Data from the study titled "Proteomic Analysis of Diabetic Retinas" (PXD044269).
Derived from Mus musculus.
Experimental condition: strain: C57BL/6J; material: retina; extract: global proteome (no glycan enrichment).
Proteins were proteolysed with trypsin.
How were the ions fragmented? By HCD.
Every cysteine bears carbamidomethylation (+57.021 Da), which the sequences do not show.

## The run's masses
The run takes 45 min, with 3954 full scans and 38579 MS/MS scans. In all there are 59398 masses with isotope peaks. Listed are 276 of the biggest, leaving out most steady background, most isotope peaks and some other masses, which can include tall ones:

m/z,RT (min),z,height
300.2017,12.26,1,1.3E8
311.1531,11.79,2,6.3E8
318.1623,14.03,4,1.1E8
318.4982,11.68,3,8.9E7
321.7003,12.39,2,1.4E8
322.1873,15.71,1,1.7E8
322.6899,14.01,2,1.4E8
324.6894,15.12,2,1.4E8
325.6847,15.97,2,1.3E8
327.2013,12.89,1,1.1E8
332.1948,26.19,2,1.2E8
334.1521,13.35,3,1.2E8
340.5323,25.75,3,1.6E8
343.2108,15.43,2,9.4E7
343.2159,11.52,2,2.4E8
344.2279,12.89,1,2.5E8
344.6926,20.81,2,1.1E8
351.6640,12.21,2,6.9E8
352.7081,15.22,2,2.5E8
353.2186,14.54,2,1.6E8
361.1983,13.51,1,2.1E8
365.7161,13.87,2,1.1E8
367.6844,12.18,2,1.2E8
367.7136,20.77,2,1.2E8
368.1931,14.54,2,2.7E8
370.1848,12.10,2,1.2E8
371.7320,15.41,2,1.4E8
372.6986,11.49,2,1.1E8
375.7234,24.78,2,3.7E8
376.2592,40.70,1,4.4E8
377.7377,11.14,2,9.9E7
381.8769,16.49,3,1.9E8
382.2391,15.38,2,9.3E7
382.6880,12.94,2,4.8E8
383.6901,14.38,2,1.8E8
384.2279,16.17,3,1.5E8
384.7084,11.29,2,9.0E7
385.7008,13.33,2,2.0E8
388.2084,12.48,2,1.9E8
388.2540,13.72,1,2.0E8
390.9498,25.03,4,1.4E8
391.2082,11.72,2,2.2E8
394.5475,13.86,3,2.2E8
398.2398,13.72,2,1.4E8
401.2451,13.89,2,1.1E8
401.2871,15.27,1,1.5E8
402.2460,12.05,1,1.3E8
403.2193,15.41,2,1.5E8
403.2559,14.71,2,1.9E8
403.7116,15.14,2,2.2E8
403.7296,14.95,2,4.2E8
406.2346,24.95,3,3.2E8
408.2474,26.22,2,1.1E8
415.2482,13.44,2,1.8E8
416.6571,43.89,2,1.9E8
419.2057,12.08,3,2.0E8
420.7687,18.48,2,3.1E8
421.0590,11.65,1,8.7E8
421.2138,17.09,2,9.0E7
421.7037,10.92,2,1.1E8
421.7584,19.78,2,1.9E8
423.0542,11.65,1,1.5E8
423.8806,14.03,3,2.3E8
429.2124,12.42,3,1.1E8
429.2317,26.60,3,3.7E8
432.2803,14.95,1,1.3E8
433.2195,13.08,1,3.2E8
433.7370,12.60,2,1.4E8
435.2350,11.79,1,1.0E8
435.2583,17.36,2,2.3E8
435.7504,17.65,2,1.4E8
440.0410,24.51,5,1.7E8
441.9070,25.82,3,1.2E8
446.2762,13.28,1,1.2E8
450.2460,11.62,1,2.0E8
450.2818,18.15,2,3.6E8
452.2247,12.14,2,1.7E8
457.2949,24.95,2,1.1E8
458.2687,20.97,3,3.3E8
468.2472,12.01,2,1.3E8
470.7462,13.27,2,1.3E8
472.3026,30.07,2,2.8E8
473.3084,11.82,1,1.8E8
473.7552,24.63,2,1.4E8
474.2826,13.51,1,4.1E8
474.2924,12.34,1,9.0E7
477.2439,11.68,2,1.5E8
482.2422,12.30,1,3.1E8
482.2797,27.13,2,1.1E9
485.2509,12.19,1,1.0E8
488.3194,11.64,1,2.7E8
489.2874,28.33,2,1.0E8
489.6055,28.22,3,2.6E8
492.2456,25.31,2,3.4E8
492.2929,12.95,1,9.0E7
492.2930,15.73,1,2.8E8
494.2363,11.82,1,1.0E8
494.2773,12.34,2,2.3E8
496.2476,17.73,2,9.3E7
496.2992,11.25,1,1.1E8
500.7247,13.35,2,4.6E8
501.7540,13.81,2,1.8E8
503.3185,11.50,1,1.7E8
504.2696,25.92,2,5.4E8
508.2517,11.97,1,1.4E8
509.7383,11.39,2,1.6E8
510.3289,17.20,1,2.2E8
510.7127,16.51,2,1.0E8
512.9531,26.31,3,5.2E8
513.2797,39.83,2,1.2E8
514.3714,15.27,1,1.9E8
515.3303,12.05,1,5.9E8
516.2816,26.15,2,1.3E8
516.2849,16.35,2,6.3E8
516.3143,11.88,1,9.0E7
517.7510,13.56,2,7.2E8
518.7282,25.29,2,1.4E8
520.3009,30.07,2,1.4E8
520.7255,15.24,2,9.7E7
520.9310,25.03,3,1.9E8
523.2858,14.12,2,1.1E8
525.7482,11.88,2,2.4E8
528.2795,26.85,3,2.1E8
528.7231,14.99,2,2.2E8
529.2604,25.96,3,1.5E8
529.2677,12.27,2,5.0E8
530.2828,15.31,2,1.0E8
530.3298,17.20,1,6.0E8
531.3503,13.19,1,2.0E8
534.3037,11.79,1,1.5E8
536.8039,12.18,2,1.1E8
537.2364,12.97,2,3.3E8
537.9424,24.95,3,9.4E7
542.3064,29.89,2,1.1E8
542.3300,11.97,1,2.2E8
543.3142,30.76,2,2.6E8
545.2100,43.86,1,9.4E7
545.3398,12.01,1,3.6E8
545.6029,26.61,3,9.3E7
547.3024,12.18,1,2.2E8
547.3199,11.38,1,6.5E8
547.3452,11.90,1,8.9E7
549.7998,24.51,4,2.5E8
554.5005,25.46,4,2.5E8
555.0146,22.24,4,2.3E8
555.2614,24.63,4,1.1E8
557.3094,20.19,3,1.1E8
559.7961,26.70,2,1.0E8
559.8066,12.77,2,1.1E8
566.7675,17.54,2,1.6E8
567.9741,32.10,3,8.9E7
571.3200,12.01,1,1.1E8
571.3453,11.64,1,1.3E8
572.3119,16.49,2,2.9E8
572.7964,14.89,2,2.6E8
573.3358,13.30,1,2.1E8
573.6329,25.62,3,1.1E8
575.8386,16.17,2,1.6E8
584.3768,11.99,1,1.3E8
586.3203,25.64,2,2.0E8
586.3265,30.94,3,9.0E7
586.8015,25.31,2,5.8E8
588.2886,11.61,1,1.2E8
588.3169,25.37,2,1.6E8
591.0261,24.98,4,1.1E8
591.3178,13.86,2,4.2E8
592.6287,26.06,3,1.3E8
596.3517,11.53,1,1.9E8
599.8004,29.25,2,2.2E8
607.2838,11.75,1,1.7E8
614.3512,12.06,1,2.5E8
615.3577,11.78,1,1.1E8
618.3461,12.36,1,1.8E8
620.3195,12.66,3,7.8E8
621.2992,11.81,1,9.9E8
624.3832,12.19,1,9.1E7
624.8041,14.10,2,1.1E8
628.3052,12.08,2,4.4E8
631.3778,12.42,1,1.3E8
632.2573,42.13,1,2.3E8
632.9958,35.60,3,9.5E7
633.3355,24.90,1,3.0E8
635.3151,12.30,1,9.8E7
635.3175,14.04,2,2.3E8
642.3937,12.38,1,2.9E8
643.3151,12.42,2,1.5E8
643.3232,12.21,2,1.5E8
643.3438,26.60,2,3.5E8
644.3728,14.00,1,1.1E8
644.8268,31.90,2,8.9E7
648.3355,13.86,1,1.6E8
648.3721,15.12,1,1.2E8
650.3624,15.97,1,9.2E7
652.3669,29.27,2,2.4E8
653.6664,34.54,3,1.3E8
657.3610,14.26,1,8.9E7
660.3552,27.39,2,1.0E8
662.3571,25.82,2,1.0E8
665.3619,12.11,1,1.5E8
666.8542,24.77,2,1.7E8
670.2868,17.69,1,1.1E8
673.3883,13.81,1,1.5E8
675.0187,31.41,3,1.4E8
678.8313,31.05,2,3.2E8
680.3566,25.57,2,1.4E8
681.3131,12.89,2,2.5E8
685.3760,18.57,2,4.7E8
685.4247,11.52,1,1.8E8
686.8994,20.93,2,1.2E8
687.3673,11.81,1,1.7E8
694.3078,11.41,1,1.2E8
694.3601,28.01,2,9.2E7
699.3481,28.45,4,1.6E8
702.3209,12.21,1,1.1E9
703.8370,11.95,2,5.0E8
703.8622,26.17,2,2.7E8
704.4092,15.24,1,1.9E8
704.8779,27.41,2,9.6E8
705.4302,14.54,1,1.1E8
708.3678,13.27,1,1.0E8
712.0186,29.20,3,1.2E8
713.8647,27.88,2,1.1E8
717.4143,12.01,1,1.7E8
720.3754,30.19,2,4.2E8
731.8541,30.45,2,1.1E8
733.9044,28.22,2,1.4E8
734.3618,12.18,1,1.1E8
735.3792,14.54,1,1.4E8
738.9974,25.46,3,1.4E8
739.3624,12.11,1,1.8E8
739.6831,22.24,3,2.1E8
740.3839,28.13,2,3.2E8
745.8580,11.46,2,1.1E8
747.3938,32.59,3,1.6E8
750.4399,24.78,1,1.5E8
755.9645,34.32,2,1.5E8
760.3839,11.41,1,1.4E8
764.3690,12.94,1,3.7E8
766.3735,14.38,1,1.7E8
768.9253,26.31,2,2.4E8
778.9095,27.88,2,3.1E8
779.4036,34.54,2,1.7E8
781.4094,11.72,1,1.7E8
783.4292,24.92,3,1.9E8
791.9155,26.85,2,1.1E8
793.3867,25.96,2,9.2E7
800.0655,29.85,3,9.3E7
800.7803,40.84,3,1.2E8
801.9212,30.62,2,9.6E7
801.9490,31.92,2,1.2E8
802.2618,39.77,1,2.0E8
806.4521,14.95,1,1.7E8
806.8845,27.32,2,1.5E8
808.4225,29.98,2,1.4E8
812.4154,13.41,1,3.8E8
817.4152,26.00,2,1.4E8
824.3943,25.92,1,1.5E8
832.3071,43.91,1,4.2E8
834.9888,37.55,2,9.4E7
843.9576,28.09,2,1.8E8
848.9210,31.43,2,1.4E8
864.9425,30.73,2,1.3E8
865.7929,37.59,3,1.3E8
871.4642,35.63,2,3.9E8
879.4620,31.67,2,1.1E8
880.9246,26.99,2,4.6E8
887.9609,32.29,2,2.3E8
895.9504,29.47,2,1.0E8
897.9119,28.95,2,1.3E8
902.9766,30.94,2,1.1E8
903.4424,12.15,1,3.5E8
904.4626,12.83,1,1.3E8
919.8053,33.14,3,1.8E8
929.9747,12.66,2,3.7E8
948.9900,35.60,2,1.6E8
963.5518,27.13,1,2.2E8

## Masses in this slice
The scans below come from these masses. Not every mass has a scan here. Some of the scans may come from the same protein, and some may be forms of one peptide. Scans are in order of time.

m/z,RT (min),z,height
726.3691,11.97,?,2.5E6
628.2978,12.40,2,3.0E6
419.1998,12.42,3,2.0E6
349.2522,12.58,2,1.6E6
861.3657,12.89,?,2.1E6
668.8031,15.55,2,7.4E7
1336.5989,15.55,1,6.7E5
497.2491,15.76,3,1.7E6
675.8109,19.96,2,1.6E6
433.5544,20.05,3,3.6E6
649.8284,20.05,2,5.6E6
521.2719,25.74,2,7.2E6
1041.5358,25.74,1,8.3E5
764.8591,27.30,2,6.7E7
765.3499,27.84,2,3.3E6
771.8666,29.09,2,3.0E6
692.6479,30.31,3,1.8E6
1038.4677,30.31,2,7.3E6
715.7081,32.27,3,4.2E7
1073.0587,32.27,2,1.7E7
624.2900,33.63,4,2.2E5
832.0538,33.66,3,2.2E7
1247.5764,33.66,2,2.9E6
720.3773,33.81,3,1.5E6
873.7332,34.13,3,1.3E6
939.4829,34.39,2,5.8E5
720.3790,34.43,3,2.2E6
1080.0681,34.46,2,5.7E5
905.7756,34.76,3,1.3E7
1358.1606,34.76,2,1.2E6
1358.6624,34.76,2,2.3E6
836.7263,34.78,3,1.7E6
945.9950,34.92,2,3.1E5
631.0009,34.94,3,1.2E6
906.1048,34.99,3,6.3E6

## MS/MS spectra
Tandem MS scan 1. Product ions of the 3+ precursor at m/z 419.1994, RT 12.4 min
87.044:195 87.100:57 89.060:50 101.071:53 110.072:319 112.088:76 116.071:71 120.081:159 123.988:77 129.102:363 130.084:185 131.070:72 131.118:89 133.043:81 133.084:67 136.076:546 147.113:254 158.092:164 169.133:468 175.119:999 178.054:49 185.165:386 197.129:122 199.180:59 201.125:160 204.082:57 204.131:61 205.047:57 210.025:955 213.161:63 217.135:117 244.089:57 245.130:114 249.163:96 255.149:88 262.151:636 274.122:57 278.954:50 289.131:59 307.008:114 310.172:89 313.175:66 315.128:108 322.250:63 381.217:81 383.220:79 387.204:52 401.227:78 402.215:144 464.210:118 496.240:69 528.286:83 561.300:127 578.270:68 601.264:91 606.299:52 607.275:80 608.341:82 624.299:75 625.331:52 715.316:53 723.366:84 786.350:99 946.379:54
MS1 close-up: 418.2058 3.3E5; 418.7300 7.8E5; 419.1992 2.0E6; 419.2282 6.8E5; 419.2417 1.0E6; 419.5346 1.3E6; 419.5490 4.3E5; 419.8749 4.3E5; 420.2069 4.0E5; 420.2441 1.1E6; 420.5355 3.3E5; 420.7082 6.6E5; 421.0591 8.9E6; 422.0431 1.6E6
Possible peptides: {"PVLCANHSDSR": "near certain, 99%"}
Source protein: Beta-crystallin A2 (Cryba2, Q9JJV1)
Annotated peaks:
ion	m/z
immonium H	110.072
immonium R-NH3	112.088
immonium C(cam)	133.043
y1-NH3	158.092
a2	169.133
y1	175.119
b2	197.129
y2	262.151
y4	464.210
y5	601.264
y6	715.316
y7	786.350
y8	946.379

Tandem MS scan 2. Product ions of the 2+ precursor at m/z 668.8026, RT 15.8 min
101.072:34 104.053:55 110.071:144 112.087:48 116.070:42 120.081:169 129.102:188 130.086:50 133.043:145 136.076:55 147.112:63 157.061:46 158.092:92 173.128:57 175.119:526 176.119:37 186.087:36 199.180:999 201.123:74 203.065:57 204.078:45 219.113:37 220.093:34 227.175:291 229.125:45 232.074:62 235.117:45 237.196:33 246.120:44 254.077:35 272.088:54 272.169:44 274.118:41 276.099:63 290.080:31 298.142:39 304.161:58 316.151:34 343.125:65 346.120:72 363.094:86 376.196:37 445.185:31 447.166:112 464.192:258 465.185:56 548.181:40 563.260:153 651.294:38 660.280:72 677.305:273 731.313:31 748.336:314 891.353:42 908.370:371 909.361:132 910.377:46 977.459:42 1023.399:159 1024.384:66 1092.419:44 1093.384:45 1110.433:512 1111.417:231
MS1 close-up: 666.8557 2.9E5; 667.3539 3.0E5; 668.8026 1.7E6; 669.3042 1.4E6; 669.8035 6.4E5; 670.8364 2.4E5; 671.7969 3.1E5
Possible peptides: {"LLSDCANVCER": "near certain, 99%"}
Source protein: Beta-crystallin A2 (Cryba2, Q9JJV1)
Annotated peaks:
ion	m/z
immonium R-NH3	112.087
immonium C(cam)	133.043
y1-NH3	158.092
int LS-CO	173.128
y1	175.119
int AN	186.087
a2	199.180
int LS	201.123
int SD	203.065
int CA-CO	204.078
b2	227.175
int CA	232.074
int CE	290.080
int LSD-H2O	298.142
y2	304.161
int LSD	316.151
int CAN	346.120
int SDC	363.094
int CANV	445.185
y3-NH3	447.166
y3	464.192
y4	563.260
y5	677.305
y6-NH3	731.313
y6	748.336
y7	908.370
y8	1023.399
y9-H2O	1092.419
y9	1110.433

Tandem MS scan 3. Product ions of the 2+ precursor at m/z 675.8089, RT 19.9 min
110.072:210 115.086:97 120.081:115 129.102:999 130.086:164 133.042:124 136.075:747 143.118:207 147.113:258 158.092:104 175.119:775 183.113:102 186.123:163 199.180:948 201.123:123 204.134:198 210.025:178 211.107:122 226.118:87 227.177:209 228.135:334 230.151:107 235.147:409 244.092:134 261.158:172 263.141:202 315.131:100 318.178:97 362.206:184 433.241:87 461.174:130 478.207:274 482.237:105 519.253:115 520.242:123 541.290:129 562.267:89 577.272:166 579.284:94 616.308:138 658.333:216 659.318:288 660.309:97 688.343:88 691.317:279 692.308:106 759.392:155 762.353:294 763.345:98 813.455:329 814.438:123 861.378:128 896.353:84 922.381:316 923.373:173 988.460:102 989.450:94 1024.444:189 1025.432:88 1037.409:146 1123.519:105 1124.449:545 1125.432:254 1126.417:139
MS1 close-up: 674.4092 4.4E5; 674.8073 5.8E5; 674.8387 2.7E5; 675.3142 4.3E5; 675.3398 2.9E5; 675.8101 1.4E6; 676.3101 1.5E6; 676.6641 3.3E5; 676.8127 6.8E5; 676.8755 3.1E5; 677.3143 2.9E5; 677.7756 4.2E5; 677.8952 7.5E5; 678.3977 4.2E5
Relative to scan 2, the neutral mass is about 14.01 Da heavier. Shared peaks include scan 2's b2 and y1. Shifted by that mass: that scan's y2 to 318.178, y3 to 478.207, y4 to 577.272, y5 to 691.317, y6 to 762.353.
Possible peptides: {"LLSDCANVCE(me)R": "very likely, 90%"}
Source protein: Beta-crystallin A2 (Cryba2, Q9JJV1)
Annotated peaks:
ion	m/z
immonium C(cam)	133.042
y1-NH3	158.092
y1	175.119
a2	199.180
b2	227.177
y2	318.178
y3-NH3	461.174
y3	478.207
y4	577.272
b6	660.309
y5	691.317
y6	762.353
y7	922.381
y8	1037.409
y9	1124.449

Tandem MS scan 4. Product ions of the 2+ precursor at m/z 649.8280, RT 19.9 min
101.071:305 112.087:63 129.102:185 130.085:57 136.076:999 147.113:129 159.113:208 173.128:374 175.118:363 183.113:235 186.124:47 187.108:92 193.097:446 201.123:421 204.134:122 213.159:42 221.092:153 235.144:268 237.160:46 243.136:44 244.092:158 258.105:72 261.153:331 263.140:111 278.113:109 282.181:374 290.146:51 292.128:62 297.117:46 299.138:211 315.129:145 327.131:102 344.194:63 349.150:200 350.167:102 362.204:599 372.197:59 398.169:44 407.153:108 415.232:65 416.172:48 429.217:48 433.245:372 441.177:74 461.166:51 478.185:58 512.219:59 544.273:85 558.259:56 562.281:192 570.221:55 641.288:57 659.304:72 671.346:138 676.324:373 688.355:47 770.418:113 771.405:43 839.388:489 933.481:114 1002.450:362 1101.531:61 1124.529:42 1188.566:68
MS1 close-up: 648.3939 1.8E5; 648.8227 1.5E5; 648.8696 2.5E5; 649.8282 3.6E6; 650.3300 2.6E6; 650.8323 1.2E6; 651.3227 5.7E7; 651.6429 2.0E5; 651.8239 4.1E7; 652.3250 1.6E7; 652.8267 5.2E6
Possible peptides: {"GYQYVLERDR": "near certain, 99%"}
Source protein: Beta-crystallin A2 (Cryba2, Q9JJV1)
Annotated peaks:
ion	m/z
immonium Q	101.071
immonium R-NH3	112.087
immonium Y	136.076
y1	175.118
a2	193.097
b2	221.092
y2	290.146
b3	349.150
y3-NH3	429.217
b4	512.219
y4-NH3	558.259
y5-NH3	671.346
y6-NH3	770.418
y7-NH3	933.481
b9	1124.529

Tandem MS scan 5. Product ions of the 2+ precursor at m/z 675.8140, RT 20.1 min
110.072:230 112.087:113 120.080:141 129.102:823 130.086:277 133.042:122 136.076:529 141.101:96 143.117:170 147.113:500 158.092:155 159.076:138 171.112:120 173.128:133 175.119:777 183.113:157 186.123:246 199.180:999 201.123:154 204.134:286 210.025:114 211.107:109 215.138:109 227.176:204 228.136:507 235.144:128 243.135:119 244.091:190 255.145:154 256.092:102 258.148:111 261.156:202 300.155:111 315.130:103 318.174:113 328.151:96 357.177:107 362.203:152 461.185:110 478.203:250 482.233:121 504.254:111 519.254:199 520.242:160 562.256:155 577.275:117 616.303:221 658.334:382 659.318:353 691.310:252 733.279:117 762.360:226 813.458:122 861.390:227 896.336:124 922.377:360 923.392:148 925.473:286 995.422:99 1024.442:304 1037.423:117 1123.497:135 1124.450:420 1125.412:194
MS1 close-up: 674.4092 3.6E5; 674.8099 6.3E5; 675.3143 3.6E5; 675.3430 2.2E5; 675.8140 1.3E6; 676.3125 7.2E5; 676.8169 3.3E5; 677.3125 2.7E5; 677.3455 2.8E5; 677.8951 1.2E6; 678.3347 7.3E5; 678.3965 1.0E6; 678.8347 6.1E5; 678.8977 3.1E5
The same precursor as scan 3 and at about the same time. The peaks in common include scan 3's y2, y3, y4, y5, y6, y7, y8 and y9.
Possible peptides: {"LLSDCANVCE(me)R": "very likely, 90%"}
Source protein: Beta-crystallin A2 (Cryba2, Q9JJV1)
Annotated peaks:
ion	m/z
immonium R-NH3	112.087
immonium C(cam)	133.042
y1-NH3	158.092
y1	175.119
a2	199.180
b2	227.176
y2	318.174
y3-NH3	461.185
y3	478.203
y4	577.275
y5	691.310
y6	762.360
y7	922.377
y8	1037.423
y9	1124.450

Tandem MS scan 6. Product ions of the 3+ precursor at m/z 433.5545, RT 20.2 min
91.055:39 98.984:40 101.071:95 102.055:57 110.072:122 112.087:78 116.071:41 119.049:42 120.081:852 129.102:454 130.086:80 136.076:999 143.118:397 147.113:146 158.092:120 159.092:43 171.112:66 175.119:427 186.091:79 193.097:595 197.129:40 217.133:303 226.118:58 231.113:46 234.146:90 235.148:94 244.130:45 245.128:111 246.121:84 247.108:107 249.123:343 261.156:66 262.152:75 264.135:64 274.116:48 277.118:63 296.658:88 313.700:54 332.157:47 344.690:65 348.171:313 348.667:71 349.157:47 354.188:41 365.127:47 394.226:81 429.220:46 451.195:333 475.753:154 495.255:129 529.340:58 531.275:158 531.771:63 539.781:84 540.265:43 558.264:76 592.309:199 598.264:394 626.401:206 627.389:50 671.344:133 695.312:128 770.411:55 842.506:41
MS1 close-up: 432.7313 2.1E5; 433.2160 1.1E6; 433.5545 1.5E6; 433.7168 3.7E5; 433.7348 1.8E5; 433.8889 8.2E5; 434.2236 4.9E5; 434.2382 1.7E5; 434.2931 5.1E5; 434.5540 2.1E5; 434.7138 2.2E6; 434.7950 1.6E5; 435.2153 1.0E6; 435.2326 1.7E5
Possible peptides: {"GYQYVLERDR": "near certain, 99%"}
Source protein: Beta-crystallin A2 (Cryba2, Q9JJV1)
Annotated peaks:
ion	m/z
immonium Q	101.071
immonium E	102.055
immonium R-NH3	112.087
immonium Y	136.076
y1-NH3	158.092
y1	175.119
a2	193.097
y5^2+	344.690
b3	349.157
y6^2+	394.226
y3-NH3	429.220
y7^2+	475.753
y8-NH3^2+	531.275
y8^2+	539.781
y4-NH3	558.264
y5-NH3	671.344
y6-NH3	770.411

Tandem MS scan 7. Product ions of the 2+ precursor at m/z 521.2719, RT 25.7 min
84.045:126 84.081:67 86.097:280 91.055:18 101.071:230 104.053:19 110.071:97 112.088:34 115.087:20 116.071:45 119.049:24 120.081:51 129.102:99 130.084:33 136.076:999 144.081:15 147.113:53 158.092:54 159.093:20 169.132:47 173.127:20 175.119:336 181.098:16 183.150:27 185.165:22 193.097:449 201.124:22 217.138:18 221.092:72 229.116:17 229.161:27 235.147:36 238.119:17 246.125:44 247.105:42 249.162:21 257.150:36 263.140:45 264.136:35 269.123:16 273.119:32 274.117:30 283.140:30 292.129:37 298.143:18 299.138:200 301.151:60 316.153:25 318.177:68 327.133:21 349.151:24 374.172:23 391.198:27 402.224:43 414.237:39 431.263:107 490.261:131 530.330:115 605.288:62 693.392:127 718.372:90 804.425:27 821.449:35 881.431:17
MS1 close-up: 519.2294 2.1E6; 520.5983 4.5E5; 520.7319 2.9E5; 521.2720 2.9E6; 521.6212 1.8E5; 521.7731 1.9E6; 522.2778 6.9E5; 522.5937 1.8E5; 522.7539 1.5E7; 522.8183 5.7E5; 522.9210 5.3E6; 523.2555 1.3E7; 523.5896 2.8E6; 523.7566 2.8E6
Against scan 4, the neutral mass is about 257.11 Da lighter. The peaks in common include scan 4's b2, b3 and y1.
Possible peptides: {"GYQYVLE(me)R": "very likely, 90%"}
Source protein: Beta-crystallin A2 (Cryba2, Q9JJV1)
Annotated peaks:
ion	m/z
immonium Q-NH3	84.045
immonium L/I	86.097
immonium Q	101.071
immonium R-NH3	112.088
immonium Y	136.076
y1-NH3	158.092
y1	175.119
a2	193.097
b2	221.092
int LE(me)	257.150
int YV	263.140
int YQ-CO	264.136
int YQ	292.129
y2-NH3	301.151
y2	318.177
b3	349.151
int QYV	391.198
y6-H2O^2+	402.224
y3-NH3	414.237
y3	431.263
y4	530.330
y5	693.392
y6-NH3	804.425
y6	821.449

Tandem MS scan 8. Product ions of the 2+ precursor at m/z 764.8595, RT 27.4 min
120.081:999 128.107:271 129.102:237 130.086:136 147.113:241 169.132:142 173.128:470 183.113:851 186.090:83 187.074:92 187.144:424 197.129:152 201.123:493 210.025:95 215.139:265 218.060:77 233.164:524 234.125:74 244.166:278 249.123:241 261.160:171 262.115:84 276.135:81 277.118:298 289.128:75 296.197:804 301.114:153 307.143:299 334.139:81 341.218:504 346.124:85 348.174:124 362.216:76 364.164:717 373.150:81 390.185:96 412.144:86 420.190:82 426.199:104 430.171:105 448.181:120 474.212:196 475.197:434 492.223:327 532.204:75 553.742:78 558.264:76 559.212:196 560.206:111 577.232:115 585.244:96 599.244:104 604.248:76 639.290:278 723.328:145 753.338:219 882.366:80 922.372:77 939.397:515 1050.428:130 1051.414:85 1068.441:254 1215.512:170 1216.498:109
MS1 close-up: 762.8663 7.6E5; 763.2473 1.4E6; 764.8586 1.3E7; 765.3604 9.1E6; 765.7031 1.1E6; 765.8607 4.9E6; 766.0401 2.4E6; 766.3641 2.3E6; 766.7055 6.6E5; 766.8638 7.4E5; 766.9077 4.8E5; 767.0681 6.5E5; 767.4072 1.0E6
Possible peptides: {"VTLFEGENFQGCK": "near certain, 99%"}
Source protein: Beta-crystallin A2 (Cryba2, Q9JJV1)
Annotated peaks:
ion	m/z
immonium F	120.081
y1-H2O	129.102
y1-NH3	130.086
y1	147.113
a2	173.128
b2-H2O	183.113
int TL-CO	187.144
int TL-H2O	197.129
b2	201.123
int TL	215.139
int GC	218.060
int LF-CO	233.164
int FE-CO	249.123
int LF	261.160
int FQ	276.135
int FE	277.118
b3-H2O	296.197
int GEN	301.114
y2	307.143
int FEG	334.139
y3	364.164
int GENF	448.181
y4-H2O	474.212
y4-NH3	475.197
y4	492.223
y5	639.290
y6	753.338
y8-NH3	922.372
y8	939.397
y9-H2O	1050.428
y9-NH3	1051.414
y9	1068.441
y10	1215.512

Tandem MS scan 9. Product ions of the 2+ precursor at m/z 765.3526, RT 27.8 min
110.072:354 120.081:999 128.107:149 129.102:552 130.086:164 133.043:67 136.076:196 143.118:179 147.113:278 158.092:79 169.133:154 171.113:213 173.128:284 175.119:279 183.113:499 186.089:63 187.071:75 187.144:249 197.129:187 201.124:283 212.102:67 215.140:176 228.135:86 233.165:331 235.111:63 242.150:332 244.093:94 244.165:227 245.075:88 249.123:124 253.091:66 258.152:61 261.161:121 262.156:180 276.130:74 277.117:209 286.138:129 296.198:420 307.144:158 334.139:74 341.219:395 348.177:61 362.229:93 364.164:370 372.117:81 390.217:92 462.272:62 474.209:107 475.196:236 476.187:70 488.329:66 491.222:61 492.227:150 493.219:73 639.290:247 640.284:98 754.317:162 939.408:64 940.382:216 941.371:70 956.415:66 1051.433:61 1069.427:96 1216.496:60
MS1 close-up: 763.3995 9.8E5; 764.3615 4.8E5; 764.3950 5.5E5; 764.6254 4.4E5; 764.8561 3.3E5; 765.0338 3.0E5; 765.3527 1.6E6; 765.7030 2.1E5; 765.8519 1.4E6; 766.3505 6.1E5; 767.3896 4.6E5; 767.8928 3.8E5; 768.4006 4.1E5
Compared with scan 8, the neutral mass is about 0.99 Da heavier. Shared peaks include that scan's b2, y1, y2, y3, y4 and y5. Moved by the same mass: scan 8's y6 to 754.317, y8 to 940.382, y9 to 1069.427, y10 to 1216.496.
Possible peptides: {"VTLFEGEN(deam)FQGCK": "near certain, 98%"}
Source protein: Beta-crystallin A2 (Cryba2, Q9JJV1)
Annotated peaks:
ion	m/z
immonium F	120.081
y1-H2O	129.102
y1-NH3	130.086
immonium C(cam)	133.043
y1	147.113
int QG-CO	158.092
a2	173.128
b2-H2O	183.113
int QG	186.089
int EG	187.071
int TL-CO	187.144
int TL-H2O	197.129
b2	201.124
int TL	215.140
int LF-CO	233.165
int EN(deam)	245.075
int FE-CO	249.123
int LF	261.161
int FE	277.117
b3-H2O	296.198
y2	307.144
int FEG	334.139
y3	364.164
y4-H2O	474.209
y4-NH3	475.196
y4	492.227
y5	639.290
y6	754.317
y8	940.382
y9	1069.427
y10	1216.496

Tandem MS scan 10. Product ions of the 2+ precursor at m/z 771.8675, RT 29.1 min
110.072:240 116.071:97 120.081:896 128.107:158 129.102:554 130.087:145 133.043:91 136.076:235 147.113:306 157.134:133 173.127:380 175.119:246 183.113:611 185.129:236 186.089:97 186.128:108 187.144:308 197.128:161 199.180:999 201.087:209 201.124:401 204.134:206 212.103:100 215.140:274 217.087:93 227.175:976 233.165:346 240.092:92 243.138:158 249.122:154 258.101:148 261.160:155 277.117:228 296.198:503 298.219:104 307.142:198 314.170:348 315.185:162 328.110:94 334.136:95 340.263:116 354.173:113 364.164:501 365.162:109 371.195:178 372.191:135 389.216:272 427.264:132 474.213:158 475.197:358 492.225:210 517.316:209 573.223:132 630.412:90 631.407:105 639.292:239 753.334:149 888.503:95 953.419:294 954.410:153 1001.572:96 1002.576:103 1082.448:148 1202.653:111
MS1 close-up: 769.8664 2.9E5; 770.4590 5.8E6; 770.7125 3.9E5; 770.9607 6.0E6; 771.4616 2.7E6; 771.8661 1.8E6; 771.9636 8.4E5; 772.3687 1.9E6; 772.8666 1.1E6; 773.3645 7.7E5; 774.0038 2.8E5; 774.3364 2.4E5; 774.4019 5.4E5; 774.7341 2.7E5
Against scan 8, the neutral mass is about 14.02 Da heavier. Shared peaks include scan 8's b2, y1, y2, y3, y4, y5 and y6. Moved by the same mass: that scan's y8 to 953.419, y9 to 1082.448.
Possible peptides: {"VTLFEGE(me)NFQGCK": "very likely, 85%", "another sequence or form": "long shot, 15%"}
Source protein: Beta-crystallin A2 (Cryba2, Q9JJV1)
Annotated peaks:
ion	m/z
immonium F	120.081
y1-H2O	129.102
y1-NH3	130.087
immonium C(cam)	133.043
y1	147.113
a2	173.127
b2-H2O	183.113
b2	201.124
b3-H2O	296.198
y2	307.142
y3	364.164
y4-H2O	474.213
y4-NH3	475.197
y4	492.225
y5	639.292
y6	753.334
y8	953.419
y9	1082.448

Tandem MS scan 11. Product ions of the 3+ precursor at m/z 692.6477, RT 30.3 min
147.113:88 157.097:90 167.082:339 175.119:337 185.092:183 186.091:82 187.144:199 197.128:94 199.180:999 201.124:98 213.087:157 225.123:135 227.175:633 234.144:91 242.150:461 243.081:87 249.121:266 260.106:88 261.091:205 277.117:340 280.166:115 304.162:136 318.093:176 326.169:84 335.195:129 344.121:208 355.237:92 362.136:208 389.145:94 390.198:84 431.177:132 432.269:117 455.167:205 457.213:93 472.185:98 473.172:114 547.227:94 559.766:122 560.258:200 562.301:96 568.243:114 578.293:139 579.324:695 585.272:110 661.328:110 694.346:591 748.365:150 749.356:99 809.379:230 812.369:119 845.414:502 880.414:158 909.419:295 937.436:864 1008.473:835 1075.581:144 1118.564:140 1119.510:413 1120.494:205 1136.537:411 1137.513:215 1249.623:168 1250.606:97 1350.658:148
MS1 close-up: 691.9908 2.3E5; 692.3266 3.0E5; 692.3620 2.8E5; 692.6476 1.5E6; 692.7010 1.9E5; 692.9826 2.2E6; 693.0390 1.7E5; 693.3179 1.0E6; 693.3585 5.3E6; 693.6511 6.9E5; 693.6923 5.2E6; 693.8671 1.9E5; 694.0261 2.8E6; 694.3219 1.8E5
Possible peptides: {"FELSDDYPSLPSM(ox)GWTSK": "very likely, 90%"}
Source protein: Beta-crystallin A2 (Cryba2, Q9JJV1)
Annotated peaks:
ion	m/z
y1	147.113
y2	234.144
a2	249.121
b2	277.117
y3	335.195
b3	390.198
y5	578.293
y6-CH4SO	661.328
y7-CH4SO	748.365
y7	812.369
y8-CH4SO	845.414
y8	909.419

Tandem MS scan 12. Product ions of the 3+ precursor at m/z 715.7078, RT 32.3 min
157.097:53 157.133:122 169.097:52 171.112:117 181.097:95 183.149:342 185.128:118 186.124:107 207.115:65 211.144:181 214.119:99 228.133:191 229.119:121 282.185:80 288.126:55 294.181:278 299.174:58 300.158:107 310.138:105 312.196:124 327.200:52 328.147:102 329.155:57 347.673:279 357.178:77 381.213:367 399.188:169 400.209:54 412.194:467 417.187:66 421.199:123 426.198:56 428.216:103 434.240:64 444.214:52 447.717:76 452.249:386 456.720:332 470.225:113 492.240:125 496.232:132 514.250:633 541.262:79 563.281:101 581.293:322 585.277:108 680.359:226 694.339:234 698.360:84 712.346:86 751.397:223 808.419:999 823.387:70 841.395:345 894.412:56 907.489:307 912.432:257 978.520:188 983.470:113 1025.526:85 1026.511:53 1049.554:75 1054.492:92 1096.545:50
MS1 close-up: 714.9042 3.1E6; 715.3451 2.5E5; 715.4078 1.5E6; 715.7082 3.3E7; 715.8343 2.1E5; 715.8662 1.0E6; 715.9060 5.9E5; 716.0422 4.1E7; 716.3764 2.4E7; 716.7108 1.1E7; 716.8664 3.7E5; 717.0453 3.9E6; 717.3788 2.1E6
Possible peptides: {"LAPITSDPTEAAAVGAVEASFK": "near certain, 99%"}
Source protein: Pyruvate kinase PKM (Pkm, P52480)
Annotated peaks:
ion	m/z
a2	157.133
b2	185.128
int AAA	214.119
int AVG	228.133
b3	282.185
y2	294.181
int AVE	300.158
int VGAV	327.200
int GAVE	357.178
y3	381.213
int PTEA	399.188
y4-H2O	434.240
y4	452.249
int PTEAA	470.225
int PITSD	514.250
int PTEAAA	541.262
y5-H2O	563.281
y5	581.293
y6	680.359
b7	698.360
y7	751.397
y8	808.419
y9	907.489
y10	978.520
b10	1025.526
y11	1049.554
b11	1096.545

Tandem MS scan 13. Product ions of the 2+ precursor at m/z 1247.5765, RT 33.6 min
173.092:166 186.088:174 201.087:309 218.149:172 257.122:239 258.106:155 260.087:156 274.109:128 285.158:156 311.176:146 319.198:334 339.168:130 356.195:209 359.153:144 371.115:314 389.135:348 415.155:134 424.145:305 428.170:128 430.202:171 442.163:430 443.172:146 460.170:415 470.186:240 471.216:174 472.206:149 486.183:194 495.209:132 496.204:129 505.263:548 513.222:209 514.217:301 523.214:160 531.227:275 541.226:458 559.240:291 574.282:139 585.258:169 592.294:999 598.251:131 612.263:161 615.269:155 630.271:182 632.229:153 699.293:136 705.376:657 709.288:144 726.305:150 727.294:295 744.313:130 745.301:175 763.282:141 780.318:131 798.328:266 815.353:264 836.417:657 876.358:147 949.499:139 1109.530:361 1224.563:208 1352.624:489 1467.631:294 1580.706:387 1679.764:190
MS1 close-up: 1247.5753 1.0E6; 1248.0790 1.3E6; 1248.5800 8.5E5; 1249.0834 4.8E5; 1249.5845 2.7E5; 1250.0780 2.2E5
Possible peptides: {"AEGSDVANAVLDGADCIMLSGETAK": "near certain, 99%"}
Source protein: Pyruvate kinase PKM (Pkm, P52480)
Annotated peaks:
ion	m/z
a2	173.092
int AN	186.088
b2	201.087
y2	218.149
int ANA	257.122
b3	258.106
int GSD	260.087
int VAN	285.158
y3	319.198
int VANA	356.195
int GSDV	359.153
b5-H2O	442.163
b5	460.170
y5	505.263
b6-H2O	541.226
b6	559.240
y6-H2O	574.282
y6	592.294
b7-H2O	612.263
b7	630.271
y7	705.376
b8-H2O	726.305
b8-NH3	727.294
b8	744.313
b9-NH3	798.328
b9	815.353
y8	836.417
y9	949.499
y10	1109.530
y11	1224.563
y13	1352.624
y14	1467.631
y15	1580.706
y16	1679.764

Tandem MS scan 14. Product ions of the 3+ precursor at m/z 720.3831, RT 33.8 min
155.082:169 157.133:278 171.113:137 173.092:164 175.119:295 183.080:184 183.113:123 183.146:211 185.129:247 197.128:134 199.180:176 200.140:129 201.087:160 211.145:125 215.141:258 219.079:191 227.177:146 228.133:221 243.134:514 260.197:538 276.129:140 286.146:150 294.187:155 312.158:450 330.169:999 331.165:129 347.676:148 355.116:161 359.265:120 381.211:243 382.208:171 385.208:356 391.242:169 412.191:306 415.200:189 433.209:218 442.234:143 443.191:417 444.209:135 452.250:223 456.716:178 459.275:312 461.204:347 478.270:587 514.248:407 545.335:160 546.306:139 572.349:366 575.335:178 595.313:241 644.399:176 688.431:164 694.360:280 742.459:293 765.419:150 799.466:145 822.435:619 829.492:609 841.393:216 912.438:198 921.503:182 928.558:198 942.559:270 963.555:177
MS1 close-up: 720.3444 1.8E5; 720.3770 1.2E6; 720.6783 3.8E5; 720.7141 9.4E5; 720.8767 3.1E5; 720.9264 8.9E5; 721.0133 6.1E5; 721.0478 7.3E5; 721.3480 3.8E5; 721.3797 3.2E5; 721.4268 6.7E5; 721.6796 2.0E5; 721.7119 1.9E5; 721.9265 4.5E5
Possible peptides: {"LAPITSDPTEAAAVGAVE(me)ASFK": "toss-up, 40%", "another sequence or form": "toss-up, 60%"}
Source protein: Pyruvate kinase PKM (Pkm, P52480), if the peptide is right
Annotated peaks:
ion	m/z
a2	157.133
b2	185.129
y3	381.211
y4	452.250
y5	595.313
y7	765.419
y8	822.435
y9	921.503

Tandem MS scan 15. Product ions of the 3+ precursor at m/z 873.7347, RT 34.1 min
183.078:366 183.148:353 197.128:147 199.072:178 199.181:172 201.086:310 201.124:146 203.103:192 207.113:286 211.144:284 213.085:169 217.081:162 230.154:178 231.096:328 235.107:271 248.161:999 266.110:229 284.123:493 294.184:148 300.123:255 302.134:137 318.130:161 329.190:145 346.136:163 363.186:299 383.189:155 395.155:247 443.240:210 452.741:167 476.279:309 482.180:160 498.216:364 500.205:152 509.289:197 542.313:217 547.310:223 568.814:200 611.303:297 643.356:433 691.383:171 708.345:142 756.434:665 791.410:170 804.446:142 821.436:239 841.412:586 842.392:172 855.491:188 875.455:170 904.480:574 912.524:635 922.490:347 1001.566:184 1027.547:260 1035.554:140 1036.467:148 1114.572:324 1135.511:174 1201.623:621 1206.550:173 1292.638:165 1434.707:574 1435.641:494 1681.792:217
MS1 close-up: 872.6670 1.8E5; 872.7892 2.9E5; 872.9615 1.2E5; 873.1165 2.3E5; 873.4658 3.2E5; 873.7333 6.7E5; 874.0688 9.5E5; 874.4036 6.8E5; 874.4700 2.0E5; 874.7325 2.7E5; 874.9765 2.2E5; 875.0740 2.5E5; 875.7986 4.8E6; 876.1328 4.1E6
Possible peptides: none found

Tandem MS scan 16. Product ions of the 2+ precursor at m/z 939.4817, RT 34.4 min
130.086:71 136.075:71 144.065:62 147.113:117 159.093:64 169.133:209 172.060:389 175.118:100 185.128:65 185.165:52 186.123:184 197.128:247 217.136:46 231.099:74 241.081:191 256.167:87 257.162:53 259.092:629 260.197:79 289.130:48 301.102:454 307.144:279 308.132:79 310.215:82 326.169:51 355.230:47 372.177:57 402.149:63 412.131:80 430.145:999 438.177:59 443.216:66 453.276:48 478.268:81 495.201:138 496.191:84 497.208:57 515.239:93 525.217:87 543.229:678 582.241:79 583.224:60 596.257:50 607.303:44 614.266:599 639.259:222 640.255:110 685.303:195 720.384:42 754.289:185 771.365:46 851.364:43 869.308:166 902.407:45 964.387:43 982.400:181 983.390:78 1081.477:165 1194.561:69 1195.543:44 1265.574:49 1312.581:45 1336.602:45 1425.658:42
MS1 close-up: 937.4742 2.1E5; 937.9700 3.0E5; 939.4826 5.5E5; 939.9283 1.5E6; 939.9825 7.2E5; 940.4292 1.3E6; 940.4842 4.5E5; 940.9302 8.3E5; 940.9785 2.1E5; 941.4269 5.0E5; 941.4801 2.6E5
Possible peptides: {"AGKPVICATQ(deam)MLESMIK": "likely, 75%", "another sequence or form": "long shot, 25%"}
Source protein: Pyruvate kinase PKM (Pkm, P52480), if the peptide is right
Annotated peaks:
ion	m/z
y1-NH3	130.086
y1	147.113
b3	257.162
y2	260.197
b5	453.276
y4	478.268
y5	607.303
y6	720.384
y11	1312.581
y12	1425.658

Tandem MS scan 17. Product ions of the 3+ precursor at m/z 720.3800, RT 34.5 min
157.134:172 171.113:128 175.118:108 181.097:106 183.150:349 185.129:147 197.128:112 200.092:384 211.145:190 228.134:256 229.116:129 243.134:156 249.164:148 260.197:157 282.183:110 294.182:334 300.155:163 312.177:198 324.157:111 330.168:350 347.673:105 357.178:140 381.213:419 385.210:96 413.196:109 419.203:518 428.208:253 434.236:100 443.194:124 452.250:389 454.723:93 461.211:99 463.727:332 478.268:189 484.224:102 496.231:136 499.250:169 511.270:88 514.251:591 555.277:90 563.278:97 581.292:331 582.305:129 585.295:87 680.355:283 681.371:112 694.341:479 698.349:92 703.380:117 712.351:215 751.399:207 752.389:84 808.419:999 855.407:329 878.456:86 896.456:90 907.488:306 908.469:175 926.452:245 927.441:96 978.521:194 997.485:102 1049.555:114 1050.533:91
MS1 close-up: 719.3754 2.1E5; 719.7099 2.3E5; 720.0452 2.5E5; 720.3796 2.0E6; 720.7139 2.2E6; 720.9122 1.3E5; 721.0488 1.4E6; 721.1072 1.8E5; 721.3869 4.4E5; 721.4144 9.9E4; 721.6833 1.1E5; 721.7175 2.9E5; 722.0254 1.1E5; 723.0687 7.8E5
Against scan 12, the neutral mass is about 14.02 Da heavier. Recurring here: that scan's y4, y5, y6, y7, y8, y9, y10 and y11.
Possible peptides: {"LAPITSDPTE(me)AAAVGAVEASFK": "very likely, 85%", "another sequence or form": "long shot, 15%"}
Source protein: Pyruvate kinase PKM (Pkm, P52480)
Annotated peaks:
ion	m/z
a2	157.134
b2	185.129
int AVG	228.134
b3	282.183
y2	294.182
int AVE	300.155
int E(me)AAA	357.178
y3	381.213
y4-H2O	434.236
y4	452.250
int PITSD	514.251
int PTE(me)AAA	555.277
y5-H2O	563.278
y5	581.292
y6	680.355
y7	751.399
y8	808.419
b9-H2O	878.456
y9	907.488
y10	978.521
y11	1049.555

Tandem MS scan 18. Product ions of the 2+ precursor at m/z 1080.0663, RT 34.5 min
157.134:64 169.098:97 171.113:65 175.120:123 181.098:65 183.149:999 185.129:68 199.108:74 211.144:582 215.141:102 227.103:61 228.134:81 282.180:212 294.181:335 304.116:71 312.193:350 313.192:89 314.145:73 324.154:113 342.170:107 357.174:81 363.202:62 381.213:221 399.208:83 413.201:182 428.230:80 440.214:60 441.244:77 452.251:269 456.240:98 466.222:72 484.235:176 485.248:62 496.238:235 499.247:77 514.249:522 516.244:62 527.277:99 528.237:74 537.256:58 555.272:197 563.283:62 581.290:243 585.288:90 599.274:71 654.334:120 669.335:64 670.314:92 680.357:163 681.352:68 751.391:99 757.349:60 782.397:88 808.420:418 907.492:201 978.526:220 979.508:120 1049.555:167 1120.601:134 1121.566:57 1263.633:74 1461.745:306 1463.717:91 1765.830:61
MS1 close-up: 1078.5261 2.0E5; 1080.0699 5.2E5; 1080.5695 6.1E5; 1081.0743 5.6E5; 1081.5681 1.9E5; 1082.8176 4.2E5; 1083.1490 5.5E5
The same neutral mass as scan 17, in a different charge state and at about the same time. Shared peaks include that scan's y4, y5, y6, y7, y8, y9, y10 and y11.
Possible peptides: {"LAPITSDPTE(me)AAAVGAVEASFK": "very likely, 85%", "another sequence or form": "long shot, 15%"}
Source protein: Pyruvate kinase PKM (Pkm, P52480)
Annotated peaks:
ion	m/z
a2	157.134
b2	185.129
int AVG	228.134
b3	282.180
y2	294.181
int TSD	304.116
int PIT	312.193
int E(me)AAA	357.174
y3-H2O	363.202
y3	381.213
int PTE(me)A	413.201
y4	452.251
int PITSD	514.249
y5-H2O	563.283
y5	581.290
y6	680.357
y7	751.391
y8	808.420
y9	907.492
y10	978.526
y20-NH3^2+	979.508
y11	1049.555
y12	1120.601
y13	1263.633
y15	1461.745

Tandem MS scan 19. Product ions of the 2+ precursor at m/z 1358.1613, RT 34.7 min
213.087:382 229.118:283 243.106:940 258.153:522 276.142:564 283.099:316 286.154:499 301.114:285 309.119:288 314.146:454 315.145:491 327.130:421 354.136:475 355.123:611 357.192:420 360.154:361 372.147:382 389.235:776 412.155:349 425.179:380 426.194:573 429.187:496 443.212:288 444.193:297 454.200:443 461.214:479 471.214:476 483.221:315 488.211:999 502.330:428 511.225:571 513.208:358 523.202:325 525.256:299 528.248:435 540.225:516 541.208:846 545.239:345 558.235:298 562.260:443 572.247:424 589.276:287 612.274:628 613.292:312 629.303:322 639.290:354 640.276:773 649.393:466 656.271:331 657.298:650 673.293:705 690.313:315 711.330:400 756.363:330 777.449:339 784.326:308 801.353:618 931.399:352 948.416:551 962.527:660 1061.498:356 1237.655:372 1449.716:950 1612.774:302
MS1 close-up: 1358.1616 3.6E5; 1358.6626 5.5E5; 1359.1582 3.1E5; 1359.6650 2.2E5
Possible peptides: {"VENGAWVAFEYPDFQGQQFILEK": "near certain, 99%"}
Source protein: Beta-crystallin A2 (Cryba2, Q9JJV1)
Annotated peaks:
ion	m/z
b2	229.118
int NGA	243.106
int ENG	301.114
int QGQ	314.146
int GAW	315.145
int AWV	357.192
int PDF	360.154
y3	389.235
int NGAW	429.187
b5-NH3	454.200
int FQGQ	461.214
b5	471.214
int PDFQ	488.211
y4	502.330
a6	629.303
b6-H2O	639.290
b6-NH3	640.276
y5	649.393
b6	657.298
int PDFQGQ	673.293
b7	756.363
y6	777.449
y8	962.527
y10	1237.655
y12	1449.716
y13	1612.774

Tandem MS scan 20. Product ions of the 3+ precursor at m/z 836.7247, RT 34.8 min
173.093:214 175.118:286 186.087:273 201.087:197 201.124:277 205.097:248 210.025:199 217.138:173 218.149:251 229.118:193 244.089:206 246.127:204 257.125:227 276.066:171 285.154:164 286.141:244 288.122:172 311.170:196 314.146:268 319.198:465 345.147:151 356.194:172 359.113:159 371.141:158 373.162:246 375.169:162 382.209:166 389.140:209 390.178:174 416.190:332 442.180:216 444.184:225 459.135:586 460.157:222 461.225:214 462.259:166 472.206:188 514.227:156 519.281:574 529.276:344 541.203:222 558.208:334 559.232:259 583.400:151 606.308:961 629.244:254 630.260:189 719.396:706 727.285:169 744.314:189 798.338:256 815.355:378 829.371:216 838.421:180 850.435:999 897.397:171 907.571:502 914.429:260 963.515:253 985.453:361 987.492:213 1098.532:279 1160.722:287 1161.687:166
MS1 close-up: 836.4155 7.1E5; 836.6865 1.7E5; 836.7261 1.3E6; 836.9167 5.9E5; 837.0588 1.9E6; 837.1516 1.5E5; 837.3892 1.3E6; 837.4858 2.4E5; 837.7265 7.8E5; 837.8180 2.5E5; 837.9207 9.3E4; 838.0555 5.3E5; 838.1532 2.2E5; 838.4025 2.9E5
Compared with scan 13, the neutral mass is about 14.01 Da heavier. The peaks in common include scan 13's b2, b6, b8, b9, y2 and y3. Moved by the same mass: that scan's y5 to 519.281, y6 to 606.308, y7 to 719.396, y8 to 850.435, y9 to 963.515.
Possible peptides: {"AEGSDVANAVLDGADCIMLSGE(me)TAK": "very likely, 90%"}
Source protein: Pyruvate kinase PKM (Pkm, P52480)
Annotated peaks:
ion	m/z
a2	173.093
b2	201.087
y2-NH3	201.124
y2	218.149
int ANA	257.125
int VAN	285.154
int DVA	286.141
int SGE(me)	288.122
y3	319.198
int VANA	356.194
y4	462.259
y5	519.281
b6	559.232
y6	606.308
y7	719.396
b8-NH3	727.285
b8	744.314
b9-NH3	798.338
b9	815.355
y16-H2O^2+	838.421
y8	850.435
b10-NH3	897.397
b10	914.429
y9	963.515

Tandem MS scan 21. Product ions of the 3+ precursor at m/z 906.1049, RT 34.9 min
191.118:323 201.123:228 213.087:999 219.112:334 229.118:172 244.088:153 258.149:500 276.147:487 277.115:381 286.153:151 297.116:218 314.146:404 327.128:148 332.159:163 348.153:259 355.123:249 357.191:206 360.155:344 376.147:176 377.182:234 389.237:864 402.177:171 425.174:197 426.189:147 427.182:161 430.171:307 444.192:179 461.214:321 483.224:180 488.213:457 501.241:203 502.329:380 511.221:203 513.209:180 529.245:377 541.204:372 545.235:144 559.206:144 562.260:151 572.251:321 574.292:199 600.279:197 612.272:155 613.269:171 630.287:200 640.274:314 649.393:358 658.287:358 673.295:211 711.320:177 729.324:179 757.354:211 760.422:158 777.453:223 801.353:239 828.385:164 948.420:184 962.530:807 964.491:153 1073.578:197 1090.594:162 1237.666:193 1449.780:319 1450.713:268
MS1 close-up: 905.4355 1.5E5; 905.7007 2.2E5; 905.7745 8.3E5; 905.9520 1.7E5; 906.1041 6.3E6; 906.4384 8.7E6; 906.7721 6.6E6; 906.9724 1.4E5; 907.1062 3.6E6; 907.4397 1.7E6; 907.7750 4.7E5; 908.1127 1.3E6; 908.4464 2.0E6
Relative to scan 19, this peptide measures about 0.98 Da heavier. Recurring here: that scan's b2, y3, y4, y5, y6, y8 and y10. Shifted by that mass: scan 19's b6 to 658.287, b7 to 757.354.
Possible peptides: {"VEN(deam)GAWVAFEYPDFQGQQFILEK": "very likely, 90%"}
Source protein: Beta-crystallin A2 (Cryba2, Q9JJV1)
Annotated peaks:
ion	m/z
a2	201.123
b2	229.118
y2-H2O	258.149
int QGQ	314.146
int AWV	357.191
int PDF	360.155
y3	389.237
int N(deam)GAW	430.171
int FQGQ	461.214
int PDFQ	488.213
y4	502.329
int AFEY	511.221
int PDFQG	545.235
a6	630.287
b6-H2O	640.274
y5	649.393
b6	658.287
int PDFQGQ	673.295
b7	757.354
y6-NH3	760.422
y6	777.453
b8	828.385
y8	962.530
y9-NH3	1073.578
y9	1090.594
y10	1237.666

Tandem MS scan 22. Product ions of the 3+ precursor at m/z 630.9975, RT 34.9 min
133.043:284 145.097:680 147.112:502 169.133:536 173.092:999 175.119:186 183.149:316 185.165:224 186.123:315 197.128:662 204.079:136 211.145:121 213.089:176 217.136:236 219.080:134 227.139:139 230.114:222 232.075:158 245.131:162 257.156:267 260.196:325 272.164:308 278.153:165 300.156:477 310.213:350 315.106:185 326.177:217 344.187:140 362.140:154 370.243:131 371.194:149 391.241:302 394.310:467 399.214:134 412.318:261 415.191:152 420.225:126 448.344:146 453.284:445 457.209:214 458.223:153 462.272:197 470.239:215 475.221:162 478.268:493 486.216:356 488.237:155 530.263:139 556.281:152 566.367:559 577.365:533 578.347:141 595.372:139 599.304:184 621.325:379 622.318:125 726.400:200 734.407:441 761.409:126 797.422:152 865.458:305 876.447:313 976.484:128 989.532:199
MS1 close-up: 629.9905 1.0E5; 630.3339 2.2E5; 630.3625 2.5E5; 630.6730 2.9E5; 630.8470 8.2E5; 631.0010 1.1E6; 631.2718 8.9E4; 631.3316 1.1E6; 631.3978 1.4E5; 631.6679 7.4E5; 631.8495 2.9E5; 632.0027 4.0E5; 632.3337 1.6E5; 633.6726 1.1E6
Possible peptides: {"AGKPVICATQMLE(me)SMIK": "very likely, 90%"}
Source protein: Pyruvate kinase PKM (Pkm, P52480)
Annotated peaks:
ion	m/z
immonium C(cam)	133.043
y1	147.112
y2	260.196
int PVI	310.213
int E(me)SM	362.140
y3	391.241
b8^2+	399.214
b5	453.284
int PVIC	470.239
int MLE(me)S	475.221
y4	478.268
b6	566.367
y5	621.325
b7	726.400
y6	734.407
b8	797.422
y7	865.458
y8-NH3	976.484

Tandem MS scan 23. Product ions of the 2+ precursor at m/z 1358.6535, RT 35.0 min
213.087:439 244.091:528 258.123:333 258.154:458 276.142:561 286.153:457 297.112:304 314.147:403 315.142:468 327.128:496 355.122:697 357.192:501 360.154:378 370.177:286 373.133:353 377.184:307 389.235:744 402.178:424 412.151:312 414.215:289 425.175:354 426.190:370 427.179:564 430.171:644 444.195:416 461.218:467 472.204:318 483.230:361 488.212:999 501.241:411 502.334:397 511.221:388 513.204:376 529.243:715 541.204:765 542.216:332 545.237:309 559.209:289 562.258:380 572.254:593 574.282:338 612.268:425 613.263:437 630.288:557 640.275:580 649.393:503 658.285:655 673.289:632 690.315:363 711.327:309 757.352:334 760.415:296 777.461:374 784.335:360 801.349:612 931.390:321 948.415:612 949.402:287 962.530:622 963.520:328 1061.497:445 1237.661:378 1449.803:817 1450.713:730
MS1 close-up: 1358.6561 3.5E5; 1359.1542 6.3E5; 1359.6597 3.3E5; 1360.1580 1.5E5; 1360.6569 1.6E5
The same neutral mass as scan 21, in a different charge state and at about the same time. Recurring here: that scan's b6, b7, y5, y8 and y10.
Possible peptides: {"VEN(deam)GAWVAFEYPDFQGQQFILEK": "likely, 80%", "another sequence or form": "long shot, 20%"}
Source protein: Beta-crystallin A2 (Cryba2, Q9JJV1), if the peptide is right
Annotated peaks:
ion	m/z
b5	472.204
a6	630.288
b6-H2O	640.275
y5	649.393
b6	658.285
b7	757.352
y8	962.530
y10	1237.661

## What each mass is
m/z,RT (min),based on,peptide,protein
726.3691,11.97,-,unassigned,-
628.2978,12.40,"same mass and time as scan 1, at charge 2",PVLCANHSDSR,Cryba2
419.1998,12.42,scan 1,PVLCANHSDSR,Cryba2
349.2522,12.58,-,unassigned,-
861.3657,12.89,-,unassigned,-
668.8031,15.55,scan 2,LLSDCANVCER,Cryba2
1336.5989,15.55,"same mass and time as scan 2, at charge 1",LLSDCANVCER,Cryba2
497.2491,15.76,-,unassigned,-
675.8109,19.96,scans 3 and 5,LLSDCANVCE(me)R,Cryba2
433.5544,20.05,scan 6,GYQYVLERDR,Cryba2
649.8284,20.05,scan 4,GYQYVLERDR,Cryba2
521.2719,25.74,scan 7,GYQYVLE(me)R,Cryba2
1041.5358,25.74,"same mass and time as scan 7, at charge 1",GYQYVLE(me)R,Cryba2
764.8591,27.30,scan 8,VTLFEGENFQGCK,Cryba2
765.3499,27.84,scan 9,VTLFEGEN(deam)FQGCK,Cryba2
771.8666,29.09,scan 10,VTLFEGE(me)NFQGCK,Cryba2
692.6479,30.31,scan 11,FELSDDYPSLPSM(ox)GWTSK,Cryba2
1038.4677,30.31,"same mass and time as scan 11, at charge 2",FELSDDYPSLPSM(ox)GWTSK,Cryba2
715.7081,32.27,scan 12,LAPITSDPTEAAAVGAVEASFK,Pkm
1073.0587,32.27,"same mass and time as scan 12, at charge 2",LAPITSDPTEAAAVGAVEASFK,Pkm
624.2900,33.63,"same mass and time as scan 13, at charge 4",AEGSDVANAVLDGADCIMLSGETAK,Pkm
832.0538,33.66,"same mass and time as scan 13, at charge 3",AEGSDVANAVLDGADCIMLSGETAK,Pkm
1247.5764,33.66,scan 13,AEGSDVANAVLDGADCIMLSGETAK,Pkm
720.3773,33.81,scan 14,LAPITSDPTEAAAVGAVE(me)ASFK (only a guess),"Pkm, if the peptide is right"
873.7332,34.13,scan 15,unassigned,-
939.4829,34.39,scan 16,AGKPVICATQ(deam)MLESMIK (uncertain),"Pkm, if the peptide is right"
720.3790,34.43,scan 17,LAPITSDPTE(me)AAAVGAVEASFK,Pkm
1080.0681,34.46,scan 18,LAPITSDPTE(me)AAAVGAVEASFK,Pkm
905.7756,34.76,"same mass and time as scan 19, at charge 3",VENGAWVAFEYPDFQGQQFILEK,Cryba2
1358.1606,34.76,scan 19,VENGAWVAFEYPDFQGQQFILEK,Cryba2
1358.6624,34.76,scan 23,VEN(deam)GAWVAFEYPDFQGQQFILEK (uncertain),"Cryba2, if the peptide is right"
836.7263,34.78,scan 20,AEGSDVANAVLDGADCIMLSGE(me)TAK,Pkm
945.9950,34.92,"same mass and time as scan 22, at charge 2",AGKPVICATQMLE(me)SMIK,Pkm
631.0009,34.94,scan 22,AGKPVICATQMLE(me)SMIK,Pkm
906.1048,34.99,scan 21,VEN(deam)GAWVAFEYPDFQGQQFILEK,Cryba2

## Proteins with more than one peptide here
- Scans 1, 2, 3, 4, 5, 6, 7, 8, 9, 10, 11, 19 and 21: 7 peptides of Beta-crystallin A2 (Cryba2, Q9JJV1). These scans cover residues 29-39, 50-72, 97-138 and 160-169 of its 197 residues. Scan 23 may belong here too.
- Scans 12, 13, 17, 18, 20 and 22: 3 peptides of Pyruvate kinase PKM (Pkm, P52480). These scans cover residues 320-336, 343-367 and 401-422 of its 531 residues. Scans 14 and 16 may belong here too.